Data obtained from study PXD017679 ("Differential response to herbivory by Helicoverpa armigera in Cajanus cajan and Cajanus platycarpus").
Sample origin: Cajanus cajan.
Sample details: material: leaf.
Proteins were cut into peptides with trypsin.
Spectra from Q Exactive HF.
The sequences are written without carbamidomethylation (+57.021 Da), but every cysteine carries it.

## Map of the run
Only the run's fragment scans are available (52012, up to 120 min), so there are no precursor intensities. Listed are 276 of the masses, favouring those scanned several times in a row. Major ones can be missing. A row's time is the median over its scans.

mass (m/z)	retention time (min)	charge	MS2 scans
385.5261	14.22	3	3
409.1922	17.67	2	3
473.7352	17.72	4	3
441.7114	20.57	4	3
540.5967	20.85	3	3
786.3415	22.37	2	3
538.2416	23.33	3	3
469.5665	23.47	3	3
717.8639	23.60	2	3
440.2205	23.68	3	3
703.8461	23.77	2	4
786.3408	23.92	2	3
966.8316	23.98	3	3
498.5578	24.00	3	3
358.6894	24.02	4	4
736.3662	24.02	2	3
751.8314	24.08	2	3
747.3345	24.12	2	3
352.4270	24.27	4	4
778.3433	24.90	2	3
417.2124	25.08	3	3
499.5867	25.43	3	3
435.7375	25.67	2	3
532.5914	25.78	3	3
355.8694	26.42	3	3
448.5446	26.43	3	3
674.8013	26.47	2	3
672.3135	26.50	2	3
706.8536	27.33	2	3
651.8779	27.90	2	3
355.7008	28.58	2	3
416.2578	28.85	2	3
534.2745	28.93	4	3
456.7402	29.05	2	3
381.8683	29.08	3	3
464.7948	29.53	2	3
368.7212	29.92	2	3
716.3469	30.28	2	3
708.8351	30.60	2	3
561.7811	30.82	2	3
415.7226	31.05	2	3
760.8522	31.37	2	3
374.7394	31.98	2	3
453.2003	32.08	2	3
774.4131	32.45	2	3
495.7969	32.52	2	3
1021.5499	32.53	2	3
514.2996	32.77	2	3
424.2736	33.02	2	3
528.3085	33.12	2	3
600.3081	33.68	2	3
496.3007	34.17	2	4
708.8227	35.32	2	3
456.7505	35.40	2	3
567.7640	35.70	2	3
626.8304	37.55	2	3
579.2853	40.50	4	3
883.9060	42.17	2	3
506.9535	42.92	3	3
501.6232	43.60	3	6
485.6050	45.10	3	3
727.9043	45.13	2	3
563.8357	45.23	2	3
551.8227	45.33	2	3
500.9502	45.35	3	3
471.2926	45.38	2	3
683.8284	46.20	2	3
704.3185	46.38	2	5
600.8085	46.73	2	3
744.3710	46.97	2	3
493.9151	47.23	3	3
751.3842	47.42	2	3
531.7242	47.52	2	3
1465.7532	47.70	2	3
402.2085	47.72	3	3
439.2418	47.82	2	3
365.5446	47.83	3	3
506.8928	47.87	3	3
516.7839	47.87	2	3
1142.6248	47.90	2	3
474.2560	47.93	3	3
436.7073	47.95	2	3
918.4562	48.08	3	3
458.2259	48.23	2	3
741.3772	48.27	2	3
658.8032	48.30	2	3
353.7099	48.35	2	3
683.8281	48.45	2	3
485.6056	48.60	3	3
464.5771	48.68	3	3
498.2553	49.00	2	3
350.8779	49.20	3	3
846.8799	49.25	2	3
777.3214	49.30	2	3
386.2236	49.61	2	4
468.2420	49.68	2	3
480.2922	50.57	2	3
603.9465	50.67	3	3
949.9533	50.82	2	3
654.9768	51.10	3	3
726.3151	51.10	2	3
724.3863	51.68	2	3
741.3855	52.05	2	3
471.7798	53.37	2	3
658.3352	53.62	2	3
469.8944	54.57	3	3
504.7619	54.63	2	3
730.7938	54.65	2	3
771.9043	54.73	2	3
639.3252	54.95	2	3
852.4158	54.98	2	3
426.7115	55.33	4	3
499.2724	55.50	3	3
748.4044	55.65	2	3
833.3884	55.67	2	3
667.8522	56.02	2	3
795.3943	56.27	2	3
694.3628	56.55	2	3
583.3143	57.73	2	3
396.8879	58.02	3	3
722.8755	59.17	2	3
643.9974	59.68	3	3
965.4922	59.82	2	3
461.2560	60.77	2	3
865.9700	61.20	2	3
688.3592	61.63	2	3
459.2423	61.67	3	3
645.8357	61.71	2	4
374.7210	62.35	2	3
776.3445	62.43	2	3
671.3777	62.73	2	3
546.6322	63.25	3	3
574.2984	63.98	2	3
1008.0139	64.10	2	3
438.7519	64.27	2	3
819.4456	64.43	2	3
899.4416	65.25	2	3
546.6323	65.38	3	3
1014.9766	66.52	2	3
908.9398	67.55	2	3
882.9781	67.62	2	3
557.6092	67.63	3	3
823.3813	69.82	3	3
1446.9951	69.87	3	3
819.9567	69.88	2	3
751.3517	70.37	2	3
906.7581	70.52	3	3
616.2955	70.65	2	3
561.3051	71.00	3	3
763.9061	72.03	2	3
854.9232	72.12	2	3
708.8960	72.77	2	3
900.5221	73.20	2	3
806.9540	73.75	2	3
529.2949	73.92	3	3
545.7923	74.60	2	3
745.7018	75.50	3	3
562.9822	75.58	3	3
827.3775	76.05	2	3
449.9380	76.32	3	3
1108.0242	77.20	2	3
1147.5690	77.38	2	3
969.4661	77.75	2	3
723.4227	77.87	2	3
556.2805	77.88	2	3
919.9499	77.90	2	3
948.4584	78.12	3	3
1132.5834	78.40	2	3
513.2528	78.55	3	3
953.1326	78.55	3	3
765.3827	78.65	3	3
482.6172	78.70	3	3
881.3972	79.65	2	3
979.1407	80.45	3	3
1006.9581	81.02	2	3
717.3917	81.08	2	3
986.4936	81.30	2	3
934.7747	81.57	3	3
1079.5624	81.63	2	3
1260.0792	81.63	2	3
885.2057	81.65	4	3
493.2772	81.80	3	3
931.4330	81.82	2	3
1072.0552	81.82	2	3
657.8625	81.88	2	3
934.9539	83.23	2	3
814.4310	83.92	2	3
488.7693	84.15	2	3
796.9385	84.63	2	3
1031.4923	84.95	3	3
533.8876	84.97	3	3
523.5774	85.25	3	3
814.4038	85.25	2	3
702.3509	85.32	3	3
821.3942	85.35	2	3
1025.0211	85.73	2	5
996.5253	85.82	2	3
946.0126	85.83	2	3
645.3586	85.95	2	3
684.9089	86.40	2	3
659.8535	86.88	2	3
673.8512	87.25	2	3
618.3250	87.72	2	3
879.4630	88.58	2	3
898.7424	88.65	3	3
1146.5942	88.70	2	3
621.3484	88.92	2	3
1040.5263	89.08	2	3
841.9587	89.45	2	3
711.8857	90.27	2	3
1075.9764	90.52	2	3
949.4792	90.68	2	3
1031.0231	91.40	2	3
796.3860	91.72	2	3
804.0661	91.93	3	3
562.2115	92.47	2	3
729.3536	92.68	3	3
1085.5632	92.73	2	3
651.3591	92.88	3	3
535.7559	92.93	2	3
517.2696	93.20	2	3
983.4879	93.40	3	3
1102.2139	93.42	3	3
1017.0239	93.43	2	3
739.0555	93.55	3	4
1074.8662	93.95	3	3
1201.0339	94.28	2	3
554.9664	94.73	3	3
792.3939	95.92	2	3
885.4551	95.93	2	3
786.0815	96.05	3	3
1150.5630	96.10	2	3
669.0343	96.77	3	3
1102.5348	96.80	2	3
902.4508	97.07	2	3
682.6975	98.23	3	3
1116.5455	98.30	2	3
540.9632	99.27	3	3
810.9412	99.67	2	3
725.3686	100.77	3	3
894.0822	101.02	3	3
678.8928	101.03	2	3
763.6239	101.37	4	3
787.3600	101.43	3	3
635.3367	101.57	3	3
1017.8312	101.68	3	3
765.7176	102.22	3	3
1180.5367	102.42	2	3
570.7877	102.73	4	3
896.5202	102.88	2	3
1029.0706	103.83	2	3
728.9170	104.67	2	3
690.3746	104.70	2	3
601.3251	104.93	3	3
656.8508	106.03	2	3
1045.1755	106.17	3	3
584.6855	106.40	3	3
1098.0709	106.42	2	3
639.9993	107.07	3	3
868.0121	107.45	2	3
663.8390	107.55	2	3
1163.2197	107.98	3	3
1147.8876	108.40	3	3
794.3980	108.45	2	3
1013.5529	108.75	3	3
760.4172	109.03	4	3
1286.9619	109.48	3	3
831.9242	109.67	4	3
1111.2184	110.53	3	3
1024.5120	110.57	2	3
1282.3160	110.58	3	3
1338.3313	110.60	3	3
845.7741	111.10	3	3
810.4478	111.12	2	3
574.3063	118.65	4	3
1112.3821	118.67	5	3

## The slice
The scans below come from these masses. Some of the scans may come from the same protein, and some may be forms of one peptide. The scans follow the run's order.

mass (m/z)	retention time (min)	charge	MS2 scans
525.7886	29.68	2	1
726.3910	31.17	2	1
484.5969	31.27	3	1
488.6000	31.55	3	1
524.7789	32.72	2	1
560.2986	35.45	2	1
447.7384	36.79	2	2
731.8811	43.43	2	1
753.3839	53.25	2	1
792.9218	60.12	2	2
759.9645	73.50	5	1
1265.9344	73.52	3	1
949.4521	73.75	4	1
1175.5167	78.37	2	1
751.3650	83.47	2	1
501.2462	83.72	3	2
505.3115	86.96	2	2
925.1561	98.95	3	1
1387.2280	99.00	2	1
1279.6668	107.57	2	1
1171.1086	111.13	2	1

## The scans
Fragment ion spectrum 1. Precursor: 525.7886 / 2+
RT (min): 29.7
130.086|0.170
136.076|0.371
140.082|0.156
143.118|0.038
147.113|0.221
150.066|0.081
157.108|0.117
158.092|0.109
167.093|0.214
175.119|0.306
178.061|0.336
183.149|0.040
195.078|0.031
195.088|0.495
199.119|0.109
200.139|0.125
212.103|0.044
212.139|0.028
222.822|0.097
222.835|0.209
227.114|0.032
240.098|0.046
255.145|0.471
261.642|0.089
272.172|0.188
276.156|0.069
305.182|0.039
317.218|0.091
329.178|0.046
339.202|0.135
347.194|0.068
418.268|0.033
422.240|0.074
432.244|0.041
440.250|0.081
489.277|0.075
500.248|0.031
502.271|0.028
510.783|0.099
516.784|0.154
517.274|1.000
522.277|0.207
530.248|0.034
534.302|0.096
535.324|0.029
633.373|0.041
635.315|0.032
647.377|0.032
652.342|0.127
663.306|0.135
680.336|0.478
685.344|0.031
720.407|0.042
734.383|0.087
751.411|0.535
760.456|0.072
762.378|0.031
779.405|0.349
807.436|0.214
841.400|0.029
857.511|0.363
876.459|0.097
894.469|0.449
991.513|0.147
Marked peaks: 175.119 [y1 +R] | 272.172 [y2 +P] | 534.302 [y4 +YV] | 633.373 [y5 +V] | 720.407 [y6 +S] | 807.436 [y7 +S] | 894.469 [y8 +S] | 517.274 [b5] | 680.336 [b6 +Y] | 779.405 [b7 +V] | 876.459 [b8 +P] | 157.108 [y1-H2O] | 158.092 [y1-NH3] | 255.145 [y2-NH3] | 227.114 [b2-NH3] | 500.248 [b5-NH3] | 663.306 [b6-NH3] | 762.378 [b7-NH3] | 489.277 [a5] | 652.342 [a6] | 751.411 [a7] | 516.784 [precursor-H2O++] | 136.076 [imm. Y]
Ranking:
1. RSSSVYVPR, 0.99
Source protein: Lipoxygenase (KK1_021865, A0A151TMH0)

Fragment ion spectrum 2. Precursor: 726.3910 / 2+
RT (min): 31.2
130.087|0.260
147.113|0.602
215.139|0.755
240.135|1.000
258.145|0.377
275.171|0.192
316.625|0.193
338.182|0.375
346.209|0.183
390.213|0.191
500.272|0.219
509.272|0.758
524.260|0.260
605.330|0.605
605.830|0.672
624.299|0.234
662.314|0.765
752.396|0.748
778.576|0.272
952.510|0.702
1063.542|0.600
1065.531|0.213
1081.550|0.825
Marked peaks: 147.113 [y1 +K] | 275.171 [y2 +Q] | 346.209 [y3 +A] | 509.272 [y4 +Y] | 624.299 [y5 +D] | 752.396 [y6 +K] | 952.510 [y8 +SI] | 1081.550 [y9 +Q(deam)] | 605.330 [y10++ +K] | 500.272 [b4] | 130.087 [y1-NH3] | 258.145 [y2-NH3] | 1063.542 [y9-H2O] | 215.139 [a2] | 605.830 [y10++ 13C]
Ranking:
1. LEKQ(deam)SIKDYAQK, 0.99
Source protein: Lipoxygenase (KK1_021865, A0A151TMH0)

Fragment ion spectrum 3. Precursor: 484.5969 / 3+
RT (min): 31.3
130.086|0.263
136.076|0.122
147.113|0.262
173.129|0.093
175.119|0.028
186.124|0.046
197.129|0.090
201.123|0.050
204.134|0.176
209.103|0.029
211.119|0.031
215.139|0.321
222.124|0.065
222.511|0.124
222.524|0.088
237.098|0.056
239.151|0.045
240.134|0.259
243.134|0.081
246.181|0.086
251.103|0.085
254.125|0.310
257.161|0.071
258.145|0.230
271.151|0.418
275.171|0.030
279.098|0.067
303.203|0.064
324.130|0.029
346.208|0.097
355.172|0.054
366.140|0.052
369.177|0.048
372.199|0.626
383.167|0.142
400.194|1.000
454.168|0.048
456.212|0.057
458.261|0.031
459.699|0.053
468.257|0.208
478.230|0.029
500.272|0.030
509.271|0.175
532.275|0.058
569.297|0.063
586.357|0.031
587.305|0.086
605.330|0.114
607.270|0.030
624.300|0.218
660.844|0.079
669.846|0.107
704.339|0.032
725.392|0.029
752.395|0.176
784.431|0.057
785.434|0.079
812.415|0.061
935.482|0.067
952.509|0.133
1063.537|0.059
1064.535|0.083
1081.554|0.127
The same neutral mass as scan 2, in a different charge state and at about the same time. Recurring here: scan 2's y2, y3, y4, y5, y6, y8, y9 and y10++.
Marked peaks: 147.113 [y1 +K] | 275.171 [y2 +Q] | 346.208 [y3 +A] | 509.271 [y4 +Y] | 624.300 [y5 +D] | 752.395 [y6 +K] | 952.509 [y8 +SI] | 1081.554 [y9 +Q(deam)] | 605.330 [y10++ +K] | 669.846 [y11++ +E] | 243.134 [b2 +LE] | 500.272 [b4 +KQ(deam)] | 587.305 [b5 +S] | 130.086 [y1-NH3] | 257.161 [y2-H2O] | 258.145 [y2-NH3] | 607.270 [y5-NH3] | 935.482 [y8-NH3] | 1063.537 [y9-H2O] | 1064.535 [y9-NH3] | 532.275 [y9-H2O++] | 660.844 [y11-H2O++] | 569.297 [b5-H2O] | 215.139 [a2] | 458.261 [KQ(deam)SI internal] | 478.230 [KDYA internal] | 136.076 [imm. Y]
Ranking:
1. LEKQ(deam)SIKDYAQK, 0.99
Source protein: Lipoxygenase (KK1_021865, A0A151TMH0)

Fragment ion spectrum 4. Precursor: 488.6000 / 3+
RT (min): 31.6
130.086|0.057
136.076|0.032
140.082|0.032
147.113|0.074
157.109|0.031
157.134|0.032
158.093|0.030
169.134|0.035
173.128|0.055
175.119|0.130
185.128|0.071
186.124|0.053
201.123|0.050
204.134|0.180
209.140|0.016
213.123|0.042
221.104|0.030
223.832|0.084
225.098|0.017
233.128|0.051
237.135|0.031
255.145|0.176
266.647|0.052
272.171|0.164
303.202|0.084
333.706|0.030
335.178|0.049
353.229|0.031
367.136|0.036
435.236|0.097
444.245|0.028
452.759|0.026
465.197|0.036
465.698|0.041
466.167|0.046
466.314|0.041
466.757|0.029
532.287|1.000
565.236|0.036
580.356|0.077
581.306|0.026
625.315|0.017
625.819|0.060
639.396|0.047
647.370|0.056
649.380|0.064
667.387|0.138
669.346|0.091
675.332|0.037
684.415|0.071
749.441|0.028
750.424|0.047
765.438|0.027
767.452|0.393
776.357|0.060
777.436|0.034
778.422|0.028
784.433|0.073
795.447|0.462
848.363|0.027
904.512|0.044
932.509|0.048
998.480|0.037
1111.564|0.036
Marked peaks: 175.119 [y1 +R] | 272.171 [y2 +P] | 435.236 [y3 +Y] | 532.287 [y4 +P] | 266.647 [y4++] | 669.346 [y5 +H] | 335.178 [y5++] | 998.480 [y9] | 1111.564 [y10 +L] | 353.229 [b3 +RPV] | 466.314 [b4 +L] | 580.356 [b6 +GG] | 667.387 [b7 +S] | 795.447 [b8 +Q] | 932.509 [b9 +H] | 466.757 [b9++] | 157.109 [y1-H2O] | 158.093 [y1-NH3] | 255.145 [y2-NH3] | 237.135 [b2-NH3] | 649.380 [b7-H2O] | 777.436 [b8-H2O] | 778.422 [b8-NH3] | 639.396 [a7] | 767.452 [a8] | 904.512 [a9] | 136.076 [imm. Y]
Ranking:
1. RPVLGGSQHPYPR, 0.99
Source protein: Lipoxygenase (KK1_021865, A0A151TMH0)

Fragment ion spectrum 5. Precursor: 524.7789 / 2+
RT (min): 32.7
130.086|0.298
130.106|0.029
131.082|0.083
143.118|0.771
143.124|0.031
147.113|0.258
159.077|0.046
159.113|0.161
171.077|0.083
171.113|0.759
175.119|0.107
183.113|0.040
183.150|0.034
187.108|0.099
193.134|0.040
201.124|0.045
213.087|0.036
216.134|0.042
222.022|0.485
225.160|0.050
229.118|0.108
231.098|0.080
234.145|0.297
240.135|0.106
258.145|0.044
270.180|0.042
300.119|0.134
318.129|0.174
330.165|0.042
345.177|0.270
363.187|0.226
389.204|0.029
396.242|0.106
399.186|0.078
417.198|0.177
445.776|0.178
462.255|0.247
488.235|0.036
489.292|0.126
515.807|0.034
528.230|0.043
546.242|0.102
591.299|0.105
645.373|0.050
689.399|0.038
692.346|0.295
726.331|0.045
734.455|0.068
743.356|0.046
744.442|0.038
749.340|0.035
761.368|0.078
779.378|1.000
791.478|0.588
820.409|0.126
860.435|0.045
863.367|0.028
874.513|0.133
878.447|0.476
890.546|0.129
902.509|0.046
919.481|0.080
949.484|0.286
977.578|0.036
Marked peaks: 147.113 [y1 +K] | 234.145 [y2 +S] | 363.187 [y3 +E] | 462.255 [y4 +V] | 591.299 [y5 +E] | 692.346 [y6 +T] | 779.378 [y7 +S] | 878.447 [y8 +V] | 949.484 [y9 +A] | 171.113 [b2 +VA] | 270.180 [b3 +V] | 130.086 [y1-NH3] | 216.134 [y2-H2O] | 345.177 [y3-H2O] | 761.368 [y7-H2O] | 860.435 [y8-H2O] | 143.118 [a2] | 159.113 [VS-CO internal] | 187.108 [VS internal] | 201.124 [EV-CO internal] | 213.087 [TE-H2O internal] | 229.118 [EV internal] | 231.098 [TE internal] | 240.135 [AVS-H2O internal] | 258.145 [AVS internal] | 300.119 [STE-H2O internal] | 318.129 [STE internal] | 330.165 [TEV internal] | 417.198 [VSTE internal]
Ranking:
1. VAVSTEVESK, 0.99
Source protein: Lipoxygenase (KK1_021865, A0A151TMH0)

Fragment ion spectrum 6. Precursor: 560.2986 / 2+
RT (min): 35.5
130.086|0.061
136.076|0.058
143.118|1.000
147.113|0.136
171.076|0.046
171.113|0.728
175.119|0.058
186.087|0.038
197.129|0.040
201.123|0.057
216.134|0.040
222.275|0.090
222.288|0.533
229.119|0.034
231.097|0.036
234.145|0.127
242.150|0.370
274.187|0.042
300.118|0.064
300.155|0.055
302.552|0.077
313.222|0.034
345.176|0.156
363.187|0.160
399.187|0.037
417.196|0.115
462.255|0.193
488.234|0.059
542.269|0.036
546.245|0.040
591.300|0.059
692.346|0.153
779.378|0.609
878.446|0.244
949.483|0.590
Against scan 5, this peptide measures about 71.04 Da heavier. Recurring here: that scan's y2, y3, y4, y5, y6, y7, y8 and y9. Shifted by that mass: that scan's b2 to 242.150 (b3 here).
Marked peaks: 147.113 [y1 +K] | 234.145 [y2 +S] | 363.187 [y3 +E] | 462.255 [y4 +V] | 591.300 [y5 +E] | 692.346 [y6 +T] | 779.378 [y7 +S] | 878.446 [y8 +V] | 949.483 [y9 +A] | 171.113 [b2 +AV] | 242.150 [b3 +A] | 130.086 [y1-NH3] | 216.134 [y2-H2O] | 345.176 [y3-H2O] | 143.118 [a2] | 201.123 [EV-CO internal] | 229.119 [EV internal] | 231.097 [TE internal] | 417.196 [VSTE internal]
Ranking:
1. AVAVSTEVESK, 0.99
Source protein: Lipoxygenase (KK1_021865, A0A151TMH0)

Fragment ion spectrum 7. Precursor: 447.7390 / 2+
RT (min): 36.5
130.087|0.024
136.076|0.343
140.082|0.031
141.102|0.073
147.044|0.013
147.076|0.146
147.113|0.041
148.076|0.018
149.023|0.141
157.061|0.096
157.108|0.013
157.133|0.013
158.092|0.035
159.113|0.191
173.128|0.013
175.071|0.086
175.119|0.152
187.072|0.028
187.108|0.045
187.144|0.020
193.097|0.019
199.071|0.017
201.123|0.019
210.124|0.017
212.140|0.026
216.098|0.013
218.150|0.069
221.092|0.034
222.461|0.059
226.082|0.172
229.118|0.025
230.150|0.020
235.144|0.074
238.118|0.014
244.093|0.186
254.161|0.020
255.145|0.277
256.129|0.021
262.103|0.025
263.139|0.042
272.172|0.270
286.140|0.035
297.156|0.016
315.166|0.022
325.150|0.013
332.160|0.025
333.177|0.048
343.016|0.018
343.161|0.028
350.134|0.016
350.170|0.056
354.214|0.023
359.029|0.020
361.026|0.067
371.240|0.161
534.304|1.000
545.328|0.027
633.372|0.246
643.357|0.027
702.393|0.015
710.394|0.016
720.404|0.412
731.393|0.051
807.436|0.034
Relative to scan 1, this peptide measures about 156.10 Da lighter. Shared peaks include scan 1's y1, y2, y4, y5, y6 and y7.
Marked peaks: 175.119 [y1 +R] | 272.172 [y2 +P] | 371.240 [y3 +V] | 534.304 [y4 +Y] | 633.372 [y5 +V] | 720.404 [y6 +S] | 807.436 [y7 +S] | 175.071 [b2 +SS] | 262.103 [b3 +S] | 157.108 [y1-H2O] | 158.092 [y1-NH3] | 254.161 [y2-H2O] | 255.145 [y2-NH3] | 354.214 [y3-NH3] | 702.393 [y6-H2O] | 157.061 [b2-H2O] | 244.093 [b3-H2O] | 343.161 [b4-H2O] | 147.076 [a2] | 159.113 [SV-CO internal] | 187.108 [SV internal] | 235.144 [VY-CO internal] | 263.139 [VY internal] | 332.160 [SVY-H2O internal] | 350.170 [SVY internal] | 136.076 [imm. Y]
Ranking:
1. SSSVYVPR, 0.99
Source protein: Lipoxygenase (KK1_021865, A0A151TMH0)

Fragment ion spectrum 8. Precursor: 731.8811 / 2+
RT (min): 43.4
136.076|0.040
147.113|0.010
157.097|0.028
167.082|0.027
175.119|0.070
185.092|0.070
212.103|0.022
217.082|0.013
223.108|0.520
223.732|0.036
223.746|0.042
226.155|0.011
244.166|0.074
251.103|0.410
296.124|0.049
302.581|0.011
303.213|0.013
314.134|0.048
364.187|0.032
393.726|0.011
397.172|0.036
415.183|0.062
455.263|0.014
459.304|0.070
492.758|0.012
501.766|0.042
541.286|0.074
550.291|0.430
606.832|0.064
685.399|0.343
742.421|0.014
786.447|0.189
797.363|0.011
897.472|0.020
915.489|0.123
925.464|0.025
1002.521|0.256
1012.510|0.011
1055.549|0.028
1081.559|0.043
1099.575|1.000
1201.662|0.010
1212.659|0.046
Marked peaks: 175.119 [y1 +R] | 303.213 [y2 +K] | 459.304 [y4 +GV] | 685.399 [y6 +PE] | 786.447 [y7 +T] | 393.726 [y7++] | 915.489 [y8 +E] | 1002.521 [y9 +S] | 501.766 [y9++] | 1099.575 [y10 +P] | 550.291 [y10++] | 1212.659 [y11 +L] | 606.832 [y11++] | 251.103 [b2 +SY] | 364.187 [b3 +L] | 897.472 [y8-H2O] | 492.758 [y9-H2O++] | 1081.559 [y10-H2O] | 541.286 [y10-H2O++] | 223.108 [a2] | 157.097 [GV internal] | 167.082 [PS-H2O internal] | 185.092 [PS internal] | 217.082 [SE internal] | 296.124 [PSE-H2O internal] | 314.134 [PSE internal] | 415.183 [PSET internal] | 136.076 [imm. Y]
Ranking:
1. SYLPSETPEGVKR, 0.99
Source protein: Lipoxygenase (KK1_021865, A0A151TMH0)

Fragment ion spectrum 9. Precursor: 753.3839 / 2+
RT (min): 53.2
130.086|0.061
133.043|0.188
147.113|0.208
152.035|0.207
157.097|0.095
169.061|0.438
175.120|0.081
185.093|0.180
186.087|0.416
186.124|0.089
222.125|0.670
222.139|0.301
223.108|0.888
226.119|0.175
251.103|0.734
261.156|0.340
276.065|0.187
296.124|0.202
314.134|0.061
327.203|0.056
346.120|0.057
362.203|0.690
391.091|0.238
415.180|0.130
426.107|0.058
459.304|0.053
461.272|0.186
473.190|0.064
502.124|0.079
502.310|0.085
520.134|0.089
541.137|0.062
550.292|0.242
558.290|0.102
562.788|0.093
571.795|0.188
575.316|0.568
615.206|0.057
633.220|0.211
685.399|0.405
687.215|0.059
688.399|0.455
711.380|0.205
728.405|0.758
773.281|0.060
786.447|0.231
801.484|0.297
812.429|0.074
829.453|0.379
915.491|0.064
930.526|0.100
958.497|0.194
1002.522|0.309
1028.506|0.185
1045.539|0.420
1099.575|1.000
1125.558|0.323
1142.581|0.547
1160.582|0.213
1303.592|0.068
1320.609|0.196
Relative to scan 8, the neutral mass is about 43.01 Da heavier. The peaks in common include scan 8's b2 and y1. Moved by the same mass: that scan's y4 to 502.310, y6 to 728.405, y7 to 829.453, y8 to 958.497, y10 to 1142.581.
Marked peaks: 175.120 [y1 +R] | 502.310 [y4 +GVK(carb)] | 728.405 [y6 +PE] | 829.453 [y7 +T] | 958.497 [y8 +E] | 1142.581 [y10 +PS] | 571.795 [y10++] | 251.103 [b2 +SY] | 711.380 [y6-NH3] | 812.429 [y7-NH3] | 1028.506 [y9-NH3] | 1125.558 [y10-NH3] | 562.788 [y10-H2O++] | 223.108 [a2] | 296.124 [PSE-H2O internal] | 314.134 [PSE internal] | 415.180 [PSET internal]
Ranking:
1. SYLPSETPEGVK(carb)R, 0.90
Source protein: Lipoxygenase (KK1_021865, A0A151TMH0)

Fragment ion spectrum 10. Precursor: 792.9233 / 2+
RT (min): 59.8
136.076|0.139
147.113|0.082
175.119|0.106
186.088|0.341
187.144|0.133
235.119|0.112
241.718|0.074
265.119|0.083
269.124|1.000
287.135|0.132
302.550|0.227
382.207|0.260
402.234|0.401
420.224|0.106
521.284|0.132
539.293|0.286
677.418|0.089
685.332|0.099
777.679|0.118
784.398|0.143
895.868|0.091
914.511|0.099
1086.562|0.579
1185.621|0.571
Marked peaks: 147.113 [y1 +K] | 402.234 [y4 +PSA] | 539.293 [y5 +H] | 914.511 [y8 +VYI] | 1086.562 [y10 +GD] | 1185.621 [y11 +V] | 186.088 [b2 +NA] | 287.135 [b3 +T] | 521.284 [y5-H2O] | 269.124 [b3-H2O] | 382.207 [b4-H2O] | 235.119 [HP internal] | 136.076 [imm. Y]
Ranking:
1. NATIVGDVYIHPSAK, 0.99
Source protein: Mannose-1-phosphate guanyltransferase alpha (KK1_034780, A0A151RME2)

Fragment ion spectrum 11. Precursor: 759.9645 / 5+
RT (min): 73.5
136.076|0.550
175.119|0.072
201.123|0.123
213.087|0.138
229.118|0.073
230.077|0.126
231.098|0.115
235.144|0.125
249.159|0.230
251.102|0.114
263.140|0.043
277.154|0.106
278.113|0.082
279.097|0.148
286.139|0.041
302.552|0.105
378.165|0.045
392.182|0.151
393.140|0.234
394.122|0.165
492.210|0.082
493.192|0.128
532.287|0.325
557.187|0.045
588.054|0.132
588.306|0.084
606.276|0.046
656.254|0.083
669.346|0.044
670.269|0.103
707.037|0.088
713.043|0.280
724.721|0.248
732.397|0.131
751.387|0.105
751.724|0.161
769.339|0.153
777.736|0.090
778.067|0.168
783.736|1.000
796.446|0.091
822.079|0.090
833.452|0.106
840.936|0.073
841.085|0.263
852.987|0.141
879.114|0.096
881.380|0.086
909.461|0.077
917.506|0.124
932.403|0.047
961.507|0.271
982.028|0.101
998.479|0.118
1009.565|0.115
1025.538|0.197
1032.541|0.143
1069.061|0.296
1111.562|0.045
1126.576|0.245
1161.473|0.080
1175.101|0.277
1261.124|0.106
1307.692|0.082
Marked peaks: 175.119 [y1 +R] | 532.287 [y4 +PYP] | 669.346 [y5 +H] | 998.479 [y9] | 1111.562 [y10 +L] | 1307.692 [y12 +PV] | 732.397 [y13++ +R] | 796.446 [y14++ +K] | 852.987 [y15++ +L] | 917.506 [y16++ +E] | 982.028 [y17++ +E] | 1025.538 [y18++ +S] | 1069.061 [y19++ +S] | 713.043 [y19+++] | 1126.576 [y20++ +D] | 751.387 [y20+++] | 1175.101 [y21++ +P] | 783.736 [y21+++] | 822.079 [y22+++ +D] | 1261.124 [y23++ +G] | 841.085 [y23+++] | 277.154 [b2 +IY] | 392.182 [b3 +D] | 670.269 [b5 +YD] | 769.339 [b6 +V] | 932.403 [b7 +Y] | 1161.473 [b9 +ND] | 249.159 [a2] | 201.123 [DL-CO internal] | 213.087 [DP internal] | 229.118 [DL internal] | 230.077 [ND internal] | 235.144 [VY-CO internal] | 251.102 [YD-CO internal] | 263.140 [VY internal] | 278.113 [YN internal] | 279.097 [YD internal] | 286.139 [DLG internal] | 378.165 [YDV internal] | 393.140 [YND internal] | 394.122 [DYD internal] | 492.210 [DVYN internal] | 493.192 [DYDV internal] | 557.187 [YDYD internal] | 136.076 [imm. Y] | 751.724 [y20+++ 13C]
Ranking:
1. IYDYDVYNDLGDPDSSEELKRPVLGGSQHPYPR selected as M+1, 0.99
Source protein: Lipoxygenase (KK1_021865, A0A151TMH0)

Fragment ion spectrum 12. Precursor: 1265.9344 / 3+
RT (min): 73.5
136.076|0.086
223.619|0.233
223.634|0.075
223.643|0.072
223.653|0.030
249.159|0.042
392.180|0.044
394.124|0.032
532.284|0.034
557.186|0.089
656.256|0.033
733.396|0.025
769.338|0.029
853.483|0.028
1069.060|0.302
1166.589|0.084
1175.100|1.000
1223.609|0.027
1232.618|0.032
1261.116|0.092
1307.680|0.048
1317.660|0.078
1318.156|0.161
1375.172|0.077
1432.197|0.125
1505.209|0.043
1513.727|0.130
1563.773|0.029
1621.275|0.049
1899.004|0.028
Marked peaks: 532.284 [y4] | 1307.680 [y12] | 1069.060 [y19++] | 1175.100 [y21++ +PD] | 1232.618 [y22++ +D] | 1261.116 [y23++ +G] | 1317.660 [y24++ +L] | 1375.172 [y25++ +D] | 1432.197 [y26++ +N] | 1513.727 [y27++ +Y] | 392.180 [b3 +IYD] | 769.338 [b6 +YDV] | 1166.589 [y21-NH3++] | 1223.609 [y22-H2O++] | 1505.209 [y27-NH3++] | 249.159 [a2] | 394.124 [DYD internal] | 557.186 [YDYD internal] | 136.076 [imm. Y] | 1318.156 [y24++ 13C]
Ranking:
1. IYDYDVYNDLGDPDSSEELKRPVLGGSQHPYPR selected as M+1, 0.85
Source protein: Lipoxygenase (KK1_021865, A0A151TMH0)

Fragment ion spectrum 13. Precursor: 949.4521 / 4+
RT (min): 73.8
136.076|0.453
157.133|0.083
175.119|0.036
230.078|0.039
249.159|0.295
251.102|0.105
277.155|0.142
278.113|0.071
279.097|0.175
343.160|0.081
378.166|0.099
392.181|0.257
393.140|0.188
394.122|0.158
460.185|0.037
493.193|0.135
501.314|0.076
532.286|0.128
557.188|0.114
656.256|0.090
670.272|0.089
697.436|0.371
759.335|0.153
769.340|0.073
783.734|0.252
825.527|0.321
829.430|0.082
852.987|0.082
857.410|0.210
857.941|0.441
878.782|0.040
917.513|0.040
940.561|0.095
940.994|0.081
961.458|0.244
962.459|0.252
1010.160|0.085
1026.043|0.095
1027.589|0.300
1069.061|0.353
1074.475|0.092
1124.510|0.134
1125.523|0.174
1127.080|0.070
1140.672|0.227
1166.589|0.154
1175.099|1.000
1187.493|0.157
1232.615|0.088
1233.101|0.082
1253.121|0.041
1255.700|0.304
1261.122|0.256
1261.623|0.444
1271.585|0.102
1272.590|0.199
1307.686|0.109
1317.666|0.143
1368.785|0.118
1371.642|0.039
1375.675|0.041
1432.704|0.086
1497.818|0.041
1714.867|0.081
Marked peaks: 175.119 [y1 +R] | 532.286 [y4 +PYP] | 1307.686 [y12] | 852.987 [y15++ +LKR] | 917.513 [y16++ +E] | 1069.061 [y19++ +SSE] | 1175.099 [y21++ +PD] | 783.734 [y21+++] | 1232.615 [y22++ +D] | 1261.122 [y23++ +G] | 1317.666 [y24++ +L] | 878.782 [y24+++] | 277.155 [b2 +IY] | 392.181 [b3 +D] | 670.272 [b5 +YD] | 769.340 [b6 +V] | 1166.589 [y21-NH3++] | 249.159 [a2] | 343.160 [NDL internal] | 378.166 [YDV internal] | 393.140 [YND internal] | 394.122 [DYD internal] | 493.193 [DYDV internal] | 557.188 [YDYD internal] | 136.076 [imm. Y] | 1261.623 [y23++ 13C]
Ranking:
1. IYDYDVYNDLGDPDSSEELKRPVLGGSQHPYPR, 0.90
Source protein: Lipoxygenase (KK1_021865, A0A151TMH0)
Probably co-isolated: AIGCELDLSDKPVGLGVR (2+), giving 501.314 [y5] | 697.436 [y7] | 759.335 [b7] | 825.527 [y8] | 940.561 [y9] | 1027.589 [y10] | 1074.475 [b10] | 1140.672 [y11] | 1255.700 [y12] | 1368.785 [y13] | 1497.818 [y14]

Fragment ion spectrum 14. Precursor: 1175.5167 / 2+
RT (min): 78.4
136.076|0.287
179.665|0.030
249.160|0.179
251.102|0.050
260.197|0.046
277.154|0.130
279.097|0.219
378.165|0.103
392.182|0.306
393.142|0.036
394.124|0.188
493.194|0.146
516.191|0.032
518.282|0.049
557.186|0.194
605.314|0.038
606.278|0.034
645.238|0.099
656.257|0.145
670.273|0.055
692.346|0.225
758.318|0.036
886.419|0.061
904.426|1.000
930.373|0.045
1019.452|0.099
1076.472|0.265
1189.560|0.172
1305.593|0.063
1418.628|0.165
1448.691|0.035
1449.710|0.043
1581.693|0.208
Relative to scan 13, this peptide measures about 1444.76 Da lighter. The peaks in common include scan 13's b2, b3 and b5.
Marked peaks: 260.197 [y2 +LK] | 518.282 [y4 +EE] | 605.314 [y5 +S] | 692.346 [y6 +S] | 904.426 [y8 +PD] | 1019.452 [y9 +D] | 1076.472 [y10 +G] | 1189.560 [y11 +L] | 1418.628 [y13 +ND] | 1581.693 [y14 +Y] | 277.154 [b2 +IY] | 392.182 [b3 +D] | 670.273 [b5 +YD] | 886.419 [y8-H2O] | 249.160 [a2] | 251.102 [YD-CO internal] | 279.097 [YD internal] | 378.165 [YDV internal] | 393.142 [YND internal] | 394.124 [DYD internal] | 493.194 [DYDV internal] | 516.191 [PDSSE internal] | 557.186 [YDYD internal] | 645.238 [PDSSEE internal] | 136.076 [imm. Y]
Ranking:
1. IYDYDVYNDLGDPDSSEELK, 0.99
Source protein: Lipoxygenase (KK1_021865, A0A151TMH0)

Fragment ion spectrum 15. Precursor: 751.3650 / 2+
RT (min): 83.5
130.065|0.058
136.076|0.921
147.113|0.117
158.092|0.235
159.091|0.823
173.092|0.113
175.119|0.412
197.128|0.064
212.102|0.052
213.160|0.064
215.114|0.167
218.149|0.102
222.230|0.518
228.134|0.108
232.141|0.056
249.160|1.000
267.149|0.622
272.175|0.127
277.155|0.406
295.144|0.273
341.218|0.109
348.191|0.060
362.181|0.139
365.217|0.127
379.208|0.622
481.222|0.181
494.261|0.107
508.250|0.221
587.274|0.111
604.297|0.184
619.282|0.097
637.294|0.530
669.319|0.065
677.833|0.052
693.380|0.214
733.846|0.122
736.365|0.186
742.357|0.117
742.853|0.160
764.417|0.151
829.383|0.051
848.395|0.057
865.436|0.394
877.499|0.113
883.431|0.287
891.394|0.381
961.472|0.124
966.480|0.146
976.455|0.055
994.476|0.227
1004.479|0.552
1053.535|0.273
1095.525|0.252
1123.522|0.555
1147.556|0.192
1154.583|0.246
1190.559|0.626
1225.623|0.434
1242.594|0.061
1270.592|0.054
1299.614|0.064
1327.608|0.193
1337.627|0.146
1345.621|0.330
Marked peaks: 175.119 [y1 +R] | 232.141 [y2 +G] | 379.208 [y3 +F] | 508.250 [y4 +E] | 637.294 [y5 +E] | 604.297 [y9++] | 677.833 [y10++ +F] | 295.144 [b2 +FF] | 481.222 [b3 +W] | 865.436 [b6 +LRD] | 994.476 [b7 +E] | 1123.522 [b8 +E] | 1270.592 [b9 +F] | 1327.608 [b10 +G] | 158.092 [y1-NH3] | 215.114 [y2-NH3] | 362.181 [y3-NH3] | 619.282 [y5-H2O] | 891.394 [y7-NH3] | 1004.479 [y8-NH3] | 1190.559 [y9-NH3] | 1337.627 [y10-NH3] | 669.319 [y10-NH3++] | 267.149 [a2] | 966.480 [a7] | 1095.525 [a8] | 1242.594 [a9] | 1299.614 [a10] | 742.357 [precursor-H2O++] | 742.853 [precursor-NH3++] | 159.091 [imm. W]
Ranking:
1. FFWLRDEEFGR, 0.99
Source protein: Lipoxygenase (KK1_021865, A0A151TMH0)
Probably co-isolated: YLATGLFNQEFAK (2+), giving 147.113 [y1] | 218.149 [y2] | 277.155 [b2] | 348.191 [b3] | 365.217 [y3] | 494.261 [y4] | 736.365 [y6] | 883.431 [y7] | 1053.535 [y9] | 1154.583 [y10] | 1225.623 [y11]

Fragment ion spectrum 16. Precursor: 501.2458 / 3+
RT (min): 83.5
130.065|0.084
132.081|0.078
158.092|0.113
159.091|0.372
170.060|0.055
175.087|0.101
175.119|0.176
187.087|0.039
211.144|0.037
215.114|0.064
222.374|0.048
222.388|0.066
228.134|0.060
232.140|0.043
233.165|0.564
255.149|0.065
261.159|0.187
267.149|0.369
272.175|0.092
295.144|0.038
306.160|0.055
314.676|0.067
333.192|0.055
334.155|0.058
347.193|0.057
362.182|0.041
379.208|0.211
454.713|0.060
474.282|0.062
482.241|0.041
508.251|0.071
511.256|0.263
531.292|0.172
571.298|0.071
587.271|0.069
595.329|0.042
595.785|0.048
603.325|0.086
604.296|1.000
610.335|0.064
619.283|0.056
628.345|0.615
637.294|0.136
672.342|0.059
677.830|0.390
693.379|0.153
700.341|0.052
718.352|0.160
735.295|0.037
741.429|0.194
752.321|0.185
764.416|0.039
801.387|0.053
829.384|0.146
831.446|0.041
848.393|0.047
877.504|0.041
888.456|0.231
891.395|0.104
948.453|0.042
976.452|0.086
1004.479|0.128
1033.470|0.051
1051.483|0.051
The same neutral mass as scan 15, in a different charge state and at about the same time. Shared peaks include that scan's b2, y1, y2, y3, y4, y5, y9++ and y10++.
Marked peaks: 175.119 [y1 +R] | 232.140 [y2 +G] | 379.208 [y3 +F] | 508.251 [y4 +E] | 637.294 [y5 +E] | 752.321 [y6 +D] | 454.713 [y7++ +R] | 511.256 [y8++ +L] | 604.296 [y9++ +W] | 677.830 [y10++ +F] | 295.144 [b2 +FF] | 158.092 [y1-NH3] | 215.114 [y2-NH3] | 362.182 [y3-NH3] | 619.283 [y5-H2O] | 735.295 [y6-NH3] | 891.395 [y7-NH3] | 1004.479 [y8-NH3] | 595.785 [y9-NH3++] | 267.149 [a2] | 306.160 [FW-CO internal] | 334.155 [FW internal] | 571.298 [WLRD internal] | 159.091 [imm. W]
Ranking:
1. FFWLRDEEFGR, 0.99
Source protein: Lipoxygenase (KK1_021865, A0A151TMH0)

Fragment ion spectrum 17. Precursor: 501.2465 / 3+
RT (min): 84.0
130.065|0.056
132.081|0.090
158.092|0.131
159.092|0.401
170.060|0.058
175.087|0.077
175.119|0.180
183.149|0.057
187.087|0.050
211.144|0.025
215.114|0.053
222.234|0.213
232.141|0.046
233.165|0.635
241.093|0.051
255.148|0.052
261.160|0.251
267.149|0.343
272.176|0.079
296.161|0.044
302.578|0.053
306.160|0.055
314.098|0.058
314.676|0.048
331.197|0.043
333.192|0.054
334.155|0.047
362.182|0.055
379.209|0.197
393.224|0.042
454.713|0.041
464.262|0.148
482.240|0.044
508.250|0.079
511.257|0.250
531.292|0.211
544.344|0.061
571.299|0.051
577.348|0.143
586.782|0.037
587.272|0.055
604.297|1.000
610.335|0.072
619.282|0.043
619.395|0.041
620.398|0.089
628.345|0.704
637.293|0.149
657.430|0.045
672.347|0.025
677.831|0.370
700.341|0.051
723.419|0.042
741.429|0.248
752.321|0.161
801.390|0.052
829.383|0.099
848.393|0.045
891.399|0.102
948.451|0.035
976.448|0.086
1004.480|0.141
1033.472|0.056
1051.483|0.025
The same precursor as scan 16. The peaks in common include that scan's y3, y4, y5, y6, y7++, y8++, y9++ and y10++.
Marked peaks: 175.119 [y1 +R] | 232.141 [y2 +G] | 379.209 [y3 +F] | 508.250 [y4 +E] | 637.293 [y5 +E] | 752.321 [y6 +D] | 454.713 [y7++ +R] | 511.257 [y8++ +L] | 604.297 [y9++ +W] | 677.831 [y10++ +F] | 158.092 [y1-NH3] | 215.114 [y2-NH3] | 362.182 [y3-NH3] | 619.282 [y5-H2O] | 891.399 [y7-NH3] | 1004.480 [y8-NH3] | 267.149 [a2] | 306.160 [FW-CO internal] | 334.155 [FW internal] | 571.299 [WLRD internal] | 159.092 [imm. W]
Ranking:
1. FFWLRDEEFGR, 0.99
Source protein: Lipoxygenase (KK1_021865, A0A151TMH0)

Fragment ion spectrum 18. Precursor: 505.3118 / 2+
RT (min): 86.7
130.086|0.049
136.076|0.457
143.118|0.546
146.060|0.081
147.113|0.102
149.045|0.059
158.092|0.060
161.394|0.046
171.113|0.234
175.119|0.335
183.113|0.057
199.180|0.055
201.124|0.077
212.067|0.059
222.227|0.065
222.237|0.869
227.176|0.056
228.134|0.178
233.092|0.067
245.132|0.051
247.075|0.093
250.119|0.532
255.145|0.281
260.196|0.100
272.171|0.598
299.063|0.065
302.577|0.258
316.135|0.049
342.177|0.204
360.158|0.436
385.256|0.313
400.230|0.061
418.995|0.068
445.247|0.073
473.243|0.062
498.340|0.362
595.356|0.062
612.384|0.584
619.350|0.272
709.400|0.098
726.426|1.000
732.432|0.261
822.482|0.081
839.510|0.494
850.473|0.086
Marked peaks: 175.119 [y1 +R] | 272.171 [y2 +P] | 385.256 [y3 +L] | 498.340 [y4 +L] | 612.384 [y5 +N] | 726.426 [y6 +N] | 839.510 [y7 +L] | 171.113 [b2 +GI] | 158.092 [y1-NH3] | 255.145 [y2-NH3] | 595.356 [y5-NH3] | 709.400 [y6-NH3] | 822.482 [y7-NH3] | 143.118 [a2] | 199.180 [IL-CO internal] | 227.176 [IL internal] | 228.134 [LN internal] | 342.177 [LNN internal]
Ranking:
1. GILNNLLPR, 0.99
Source protein: Lipoxygenase (KK1_021865, A0A151TMH0)

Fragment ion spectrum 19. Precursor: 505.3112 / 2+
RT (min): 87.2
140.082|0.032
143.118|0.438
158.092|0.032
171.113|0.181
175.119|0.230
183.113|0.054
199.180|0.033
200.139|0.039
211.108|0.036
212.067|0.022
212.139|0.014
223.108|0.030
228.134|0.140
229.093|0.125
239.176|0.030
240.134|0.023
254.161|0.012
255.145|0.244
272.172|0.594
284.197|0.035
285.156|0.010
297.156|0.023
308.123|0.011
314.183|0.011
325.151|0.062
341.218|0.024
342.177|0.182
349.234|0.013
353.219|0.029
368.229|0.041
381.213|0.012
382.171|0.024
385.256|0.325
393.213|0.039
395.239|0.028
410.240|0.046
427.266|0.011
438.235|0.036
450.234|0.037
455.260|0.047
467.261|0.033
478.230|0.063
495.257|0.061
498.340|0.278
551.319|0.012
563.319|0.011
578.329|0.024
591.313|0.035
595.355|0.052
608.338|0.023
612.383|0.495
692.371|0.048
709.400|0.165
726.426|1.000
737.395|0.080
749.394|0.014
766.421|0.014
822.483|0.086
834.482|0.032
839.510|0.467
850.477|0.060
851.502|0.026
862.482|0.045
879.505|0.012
Same precursor as scan 18. Recurring here: scan 18's b2, y1, y2, y3, y4, y5, y6 and y7.
Marked peaks: 175.119 [y1 +R] | 272.172 [y2 +P] | 385.256 [y3 +L] | 498.340 [y4 +L] | 612.383 [y5 +N] | 726.426 [y6 +N] | 839.510 [y7 +L] | 171.113 [b2 +GI] | 284.197 [b3 +L] | 158.092 [y1-NH3] | 254.161 [y2-H2O] | 255.145 [y2-NH3] | 368.229 [y3-NH3] | 595.355 [y5-NH3] | 709.400 [y6-NH3] | 822.483 [y7-NH3] | 381.213 [b4-NH3] | 495.257 [b5-NH3] | 608.338 [b6-NH3] | 143.118 [a2] | 200.139 [LN-CO internal] | 228.134 [LN internal] | 229.093 [NN internal] | 341.218 [ILN internal] | 342.177 [LNN internal] | 455.260 [ILNN internal]
Ranking:
1. GILNNLLPR, 0.99
Source protein: Lipoxygenase (KK1_021865, A0A151TMH0)

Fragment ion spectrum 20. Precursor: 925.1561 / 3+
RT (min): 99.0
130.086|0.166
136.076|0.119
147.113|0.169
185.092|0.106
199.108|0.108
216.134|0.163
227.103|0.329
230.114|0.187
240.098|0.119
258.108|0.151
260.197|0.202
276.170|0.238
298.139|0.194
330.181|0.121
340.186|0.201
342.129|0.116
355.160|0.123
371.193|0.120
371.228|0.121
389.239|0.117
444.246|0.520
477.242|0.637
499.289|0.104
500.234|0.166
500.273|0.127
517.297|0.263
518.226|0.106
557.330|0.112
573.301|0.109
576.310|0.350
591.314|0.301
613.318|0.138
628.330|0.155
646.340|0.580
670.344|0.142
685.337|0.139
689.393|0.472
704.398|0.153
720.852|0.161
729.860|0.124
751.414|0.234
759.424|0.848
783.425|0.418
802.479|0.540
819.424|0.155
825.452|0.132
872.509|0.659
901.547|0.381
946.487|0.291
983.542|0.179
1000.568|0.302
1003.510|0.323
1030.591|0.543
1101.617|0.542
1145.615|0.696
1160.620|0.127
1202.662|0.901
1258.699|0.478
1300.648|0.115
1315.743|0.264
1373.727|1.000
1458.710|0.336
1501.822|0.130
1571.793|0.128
Marked peaks: 147.113 [y1 +K] | 260.197 [y2 +I] | 389.239 [y3 +E] | 517.297 [y4 +Q] | 646.340 [y5 +E] | 759.424 [y6 +I] | 872.509 [y7 +I] | 1000.568 [y8 +Q] | 1101.617 [y9 +T] | 1202.662 [y10 +T] | 1315.743 [y11 +I] | 216.134 [b2 +SK] | 444.246 [b4 +LD] | 670.344 [b6 +PE] | 783.425 [b7 +I] | 946.487 [b8 +Y] | 1003.510 [b9 +G] | 1300.648 [b12 +PAE] | 1458.710 [b14 +SA] | 729.860 [b14++] | 1571.793 [b15 +I] | 130.086 [y1-NH3] | 371.228 [y3-H2O] | 499.289 [y4-H2O] | 500.273 [y4-NH3] | 628.330 [y5-H2O] | 983.542 [y8-NH3] | 199.108 [b2-NH3] | 685.337 [b13-H2O++] | 720.852 [b14-H2O++] | 227.103 [PE internal] | 230.114 [TQ internal] | 240.098 [EQ-H2O internal] | 258.108 [EQ internal] | 298.139 [PAE internal] | 340.186 [PEI internal] | 342.129 [DPE internal] | 355.160 [GPAE internal] | 371.193 [IEQ internal] | 500.234 [IEQE internal] | 136.076 [imm. Y]
Ranking:
1. SKLDPEIYGPAESAITTQIIEQEIK, 0.99
Source protein: Lipoxygenase (KK1_021865, A0A151TMH0)
Probably co-isolated: LSFKDLDEVILVGGSTR (2+), giving 477.242 [y5] | 576.310 [y6] | 591.314 [b5] | 689.393 [y7] | 704.398 [b6] | 802.479 [y8] | 819.424 [b7] | 901.547 [y9] | 1030.591 [y10] | 1145.615 [y11] | 1160.620 [b10] | 1258.699 [y12] | 1373.727 [y13] | 1501.822 [y14]

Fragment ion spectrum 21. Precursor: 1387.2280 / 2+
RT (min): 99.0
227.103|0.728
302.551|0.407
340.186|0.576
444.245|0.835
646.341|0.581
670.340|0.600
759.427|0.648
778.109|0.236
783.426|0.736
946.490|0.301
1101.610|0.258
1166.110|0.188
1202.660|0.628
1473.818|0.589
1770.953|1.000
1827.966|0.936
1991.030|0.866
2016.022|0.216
The same neutral mass as scan 20, in a different charge state and at about the same time. Recurring here: scan 20's b4, b6, b7, b8, y5, y6, y9 and y10.
Marked peaks: 646.341 [y5] | 759.427 [y6 +I] | 1101.610 [y9 +TQI] | 1202.660 [y10 +T] | 1473.818 [y13 +SAI] | 1770.953 [y16 +PAE] | 1827.966 [y17 +G] | 1991.030 [y18 +Y] | 444.245 [b4] | 670.340 [b6 +PE] | 783.426 [b7 +I] | 946.490 [b8 +Y] | 227.103 [PE internal] | 340.186 [PEI internal]
Ranking:
1. SKLDPEIYGPAESAITTQIIEQEIK, 0.90
Source protein: Lipoxygenase (KK1_021865, A0A151TMH0)

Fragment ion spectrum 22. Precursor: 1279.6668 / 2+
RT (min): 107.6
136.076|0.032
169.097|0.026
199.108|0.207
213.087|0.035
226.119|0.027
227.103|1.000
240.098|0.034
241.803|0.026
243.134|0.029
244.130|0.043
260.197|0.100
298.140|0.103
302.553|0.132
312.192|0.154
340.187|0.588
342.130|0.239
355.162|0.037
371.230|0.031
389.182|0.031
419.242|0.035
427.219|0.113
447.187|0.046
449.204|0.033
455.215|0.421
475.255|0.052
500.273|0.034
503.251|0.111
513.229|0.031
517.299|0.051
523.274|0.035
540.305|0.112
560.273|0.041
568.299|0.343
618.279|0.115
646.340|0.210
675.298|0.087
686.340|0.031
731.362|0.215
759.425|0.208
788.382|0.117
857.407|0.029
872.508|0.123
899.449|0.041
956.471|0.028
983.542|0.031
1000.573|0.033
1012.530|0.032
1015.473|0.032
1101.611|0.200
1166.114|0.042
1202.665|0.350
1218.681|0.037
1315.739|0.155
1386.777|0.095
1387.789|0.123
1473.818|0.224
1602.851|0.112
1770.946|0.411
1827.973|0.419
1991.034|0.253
Against scan 21, this peptide measures about 215.12 Da lighter. Shared peaks include that scan's y5, y6, y9, y10, y13, y16, y17 and y18. Moved by the same mass: that scan's b6 to 455.215 (b4 here), b7 to 568.299 (b5 here), b8 to 731.362 (b6 here).
Marked peaks: 260.197 [y2 +IK] | 517.299 [y4 +QE] | 646.340 [y5 +E] | 759.425 [y6 +I] | 872.508 [y7 +I] | 1000.573 [y8 +Q] | 1101.611 [y9 +T] | 1202.665 [y10 +T] | 1315.739 [y11 +I] | 1386.777 [y12 +A] | 1473.818 [y13 +S] | 1602.851 [y14 +E] | 1770.946 [y16 +PA] | 1827.973 [y17 +G] | 1991.034 [y18 +Y] | 455.215 [b4] | 568.299 [b5 +I] | 731.362 [b6 +Y] | 788.382 [b7 +G] | 956.471 [b9 +PA] | 371.230 [y3-H2O] | 500.273 [y4-NH3] | 983.542 [y8-NH3] | 427.219 [a4] | 540.305 [a5] | 169.097 [PA internal] | 199.108 [PE-CO internal] | 213.087 [DP internal] | 226.119 [GPA internal] | 227.103 [PE internal] | 243.134 [EI internal] | 298.140 [PAE internal] | 340.187 [PEI internal] | 342.130 [DPE internal] | 355.162 [GPAE internal] | 389.182 [YGPA internal] | 503.251 [PEIY internal] | 560.273 [PEIYG internal] | 136.076 [imm. Y] | 1387.789 [y12 13C]
Ranking:
1. LDPEIYGPAESAITTQIIEQEIK, 0.99
Source protein: Lipoxygenase (KK1_021865, A0A151TMH0)

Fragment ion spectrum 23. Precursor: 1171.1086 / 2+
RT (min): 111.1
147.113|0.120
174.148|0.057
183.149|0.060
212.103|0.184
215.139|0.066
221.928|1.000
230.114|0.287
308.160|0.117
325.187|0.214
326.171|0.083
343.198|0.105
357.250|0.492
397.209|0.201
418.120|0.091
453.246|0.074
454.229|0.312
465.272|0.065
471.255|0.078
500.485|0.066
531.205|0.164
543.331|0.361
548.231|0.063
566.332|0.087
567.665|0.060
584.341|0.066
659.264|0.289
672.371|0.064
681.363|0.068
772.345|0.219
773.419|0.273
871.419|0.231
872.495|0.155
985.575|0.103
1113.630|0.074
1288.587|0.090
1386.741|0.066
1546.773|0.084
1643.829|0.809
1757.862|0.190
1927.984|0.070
Marked peaks: 147.113 [y1 +K] | 357.250 [y3 +PL] | 543.331 [y4 +W] | 672.371 [y5 +E] | 773.419 [y6 +T] | 872.495 [y7 +V] | 985.575 [y8 +L] | 1113.630 [y9 +Q] | 1386.741 [y11 +CI] | 1546.773 [y12 +C] | 1643.829 [y13 +P] | 1757.862 [y14 +N] | 1927.984 [y16 +GL] | 230.114 [b2 +QT] | 343.198 [b3 +L] | 471.255 [b5 +AG] | 584.341 [b6 +L] | 212.103 [b2-H2O] | 325.187 [b3-H2O] | 326.171 [b3-NH3] | 397.209 [b4-NH3] | 453.246 [b5-H2O] | 454.229 [b5-NH3] | 566.332 [b6-H2O] | 681.363 [b7-NH3] | 215.139 [TL internal] | 418.120 [PCC internal] | 531.205 [PCCI internal] | 659.264 [PCCIQ internal] | 772.345 [PCCIQL internal]
Ranking:
1. QTLAGLNPCCIQLVTEWPLK, 0.99
Source protein: Lipoxygenase (KK1_021865, A0A151TMH0)

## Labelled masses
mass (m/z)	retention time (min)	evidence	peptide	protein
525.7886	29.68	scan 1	RSSSVYVPR	Lipoxygenase (A0A151TMH0)
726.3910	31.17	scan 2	LEKQ(deam)SIKDYAQK	Lipoxygenase (A0A151TMH0)
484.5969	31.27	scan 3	LEKQ(deam)SIKDYAQK	Lipoxygenase (A0A151TMH0)
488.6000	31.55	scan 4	RPVLGGSQHPYPR	Lipoxygenase (A0A151TMH0)
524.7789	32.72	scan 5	VAVSTEVESK	Lipoxygenase (A0A151TMH0)
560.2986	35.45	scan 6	AVAVSTEVESK	Lipoxygenase (A0A151TMH0)
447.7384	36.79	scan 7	SSSVYVPR	Lipoxygenase (A0A151TMH0)
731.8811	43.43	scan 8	SYLPSETPEGVKR	Lipoxygenase (A0A151TMH0)
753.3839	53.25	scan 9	SYLPSETPEGVK(carb)R	Lipoxygenase (A0A151TMH0)
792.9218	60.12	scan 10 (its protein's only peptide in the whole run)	NATIVGDVYIHPSAK	Mannose-1-phosphate guanyltransferase alpha (A0A151RME2) (rests on one peptide)
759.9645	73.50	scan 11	IYDYDVYNDLGDPDSSEELKRPVLGGSQHPYPR selected as M+1	Lipoxygenase (A0A151TMH0)
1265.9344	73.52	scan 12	IYDYDVYNDLGDPDSSEELKRPVLGGSQHPYPR selected as M+1	Lipoxygenase (A0A151TMH0)
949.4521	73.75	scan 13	IYDYDVYNDLGDPDSSEELKRPVLGGSQHPYPR	Lipoxygenase (A0A151TMH0)
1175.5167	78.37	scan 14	IYDYDVYNDLGDPDSSEELK	Lipoxygenase (A0A151TMH0)
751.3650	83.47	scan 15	FFWLRDEEFGR	Lipoxygenase (A0A151TMH0)
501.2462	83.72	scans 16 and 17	FFWLRDEEFGR	Lipoxygenase (A0A151TMH0)
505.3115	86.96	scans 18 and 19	GILNNLLPR	Lipoxygenase (A0A151TMH0)
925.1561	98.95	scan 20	SKLDPEIYGPAESAITTQIIEQEIK	Lipoxygenase (A0A151TMH0)
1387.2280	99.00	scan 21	SKLDPEIYGPAESAITTQIIEQEIK	Lipoxygenase (A0A151TMH0)
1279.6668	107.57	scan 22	LDPEIYGPAESAITTQIIEQEIK	Lipoxygenase (A0A151TMH0)
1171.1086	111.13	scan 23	QTLAGLNPCCIQLVTEWPLK	Lipoxygenase (A0A151TMH0)

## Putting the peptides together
- Scans 1, 2, 3, 4, 5, 6, 7, 8, 9, 11, 12, 13, 14, 15, 16, 17, 18, 19, 20, 21, 22 and 23: 14 peptides of Lipoxygenase (KK1_021865, A0A151TMH0). These scans cover residues 57-67, 122-133, 209-221, 244-276, 294-302, 364-372 and 398-453 of its 902 residues.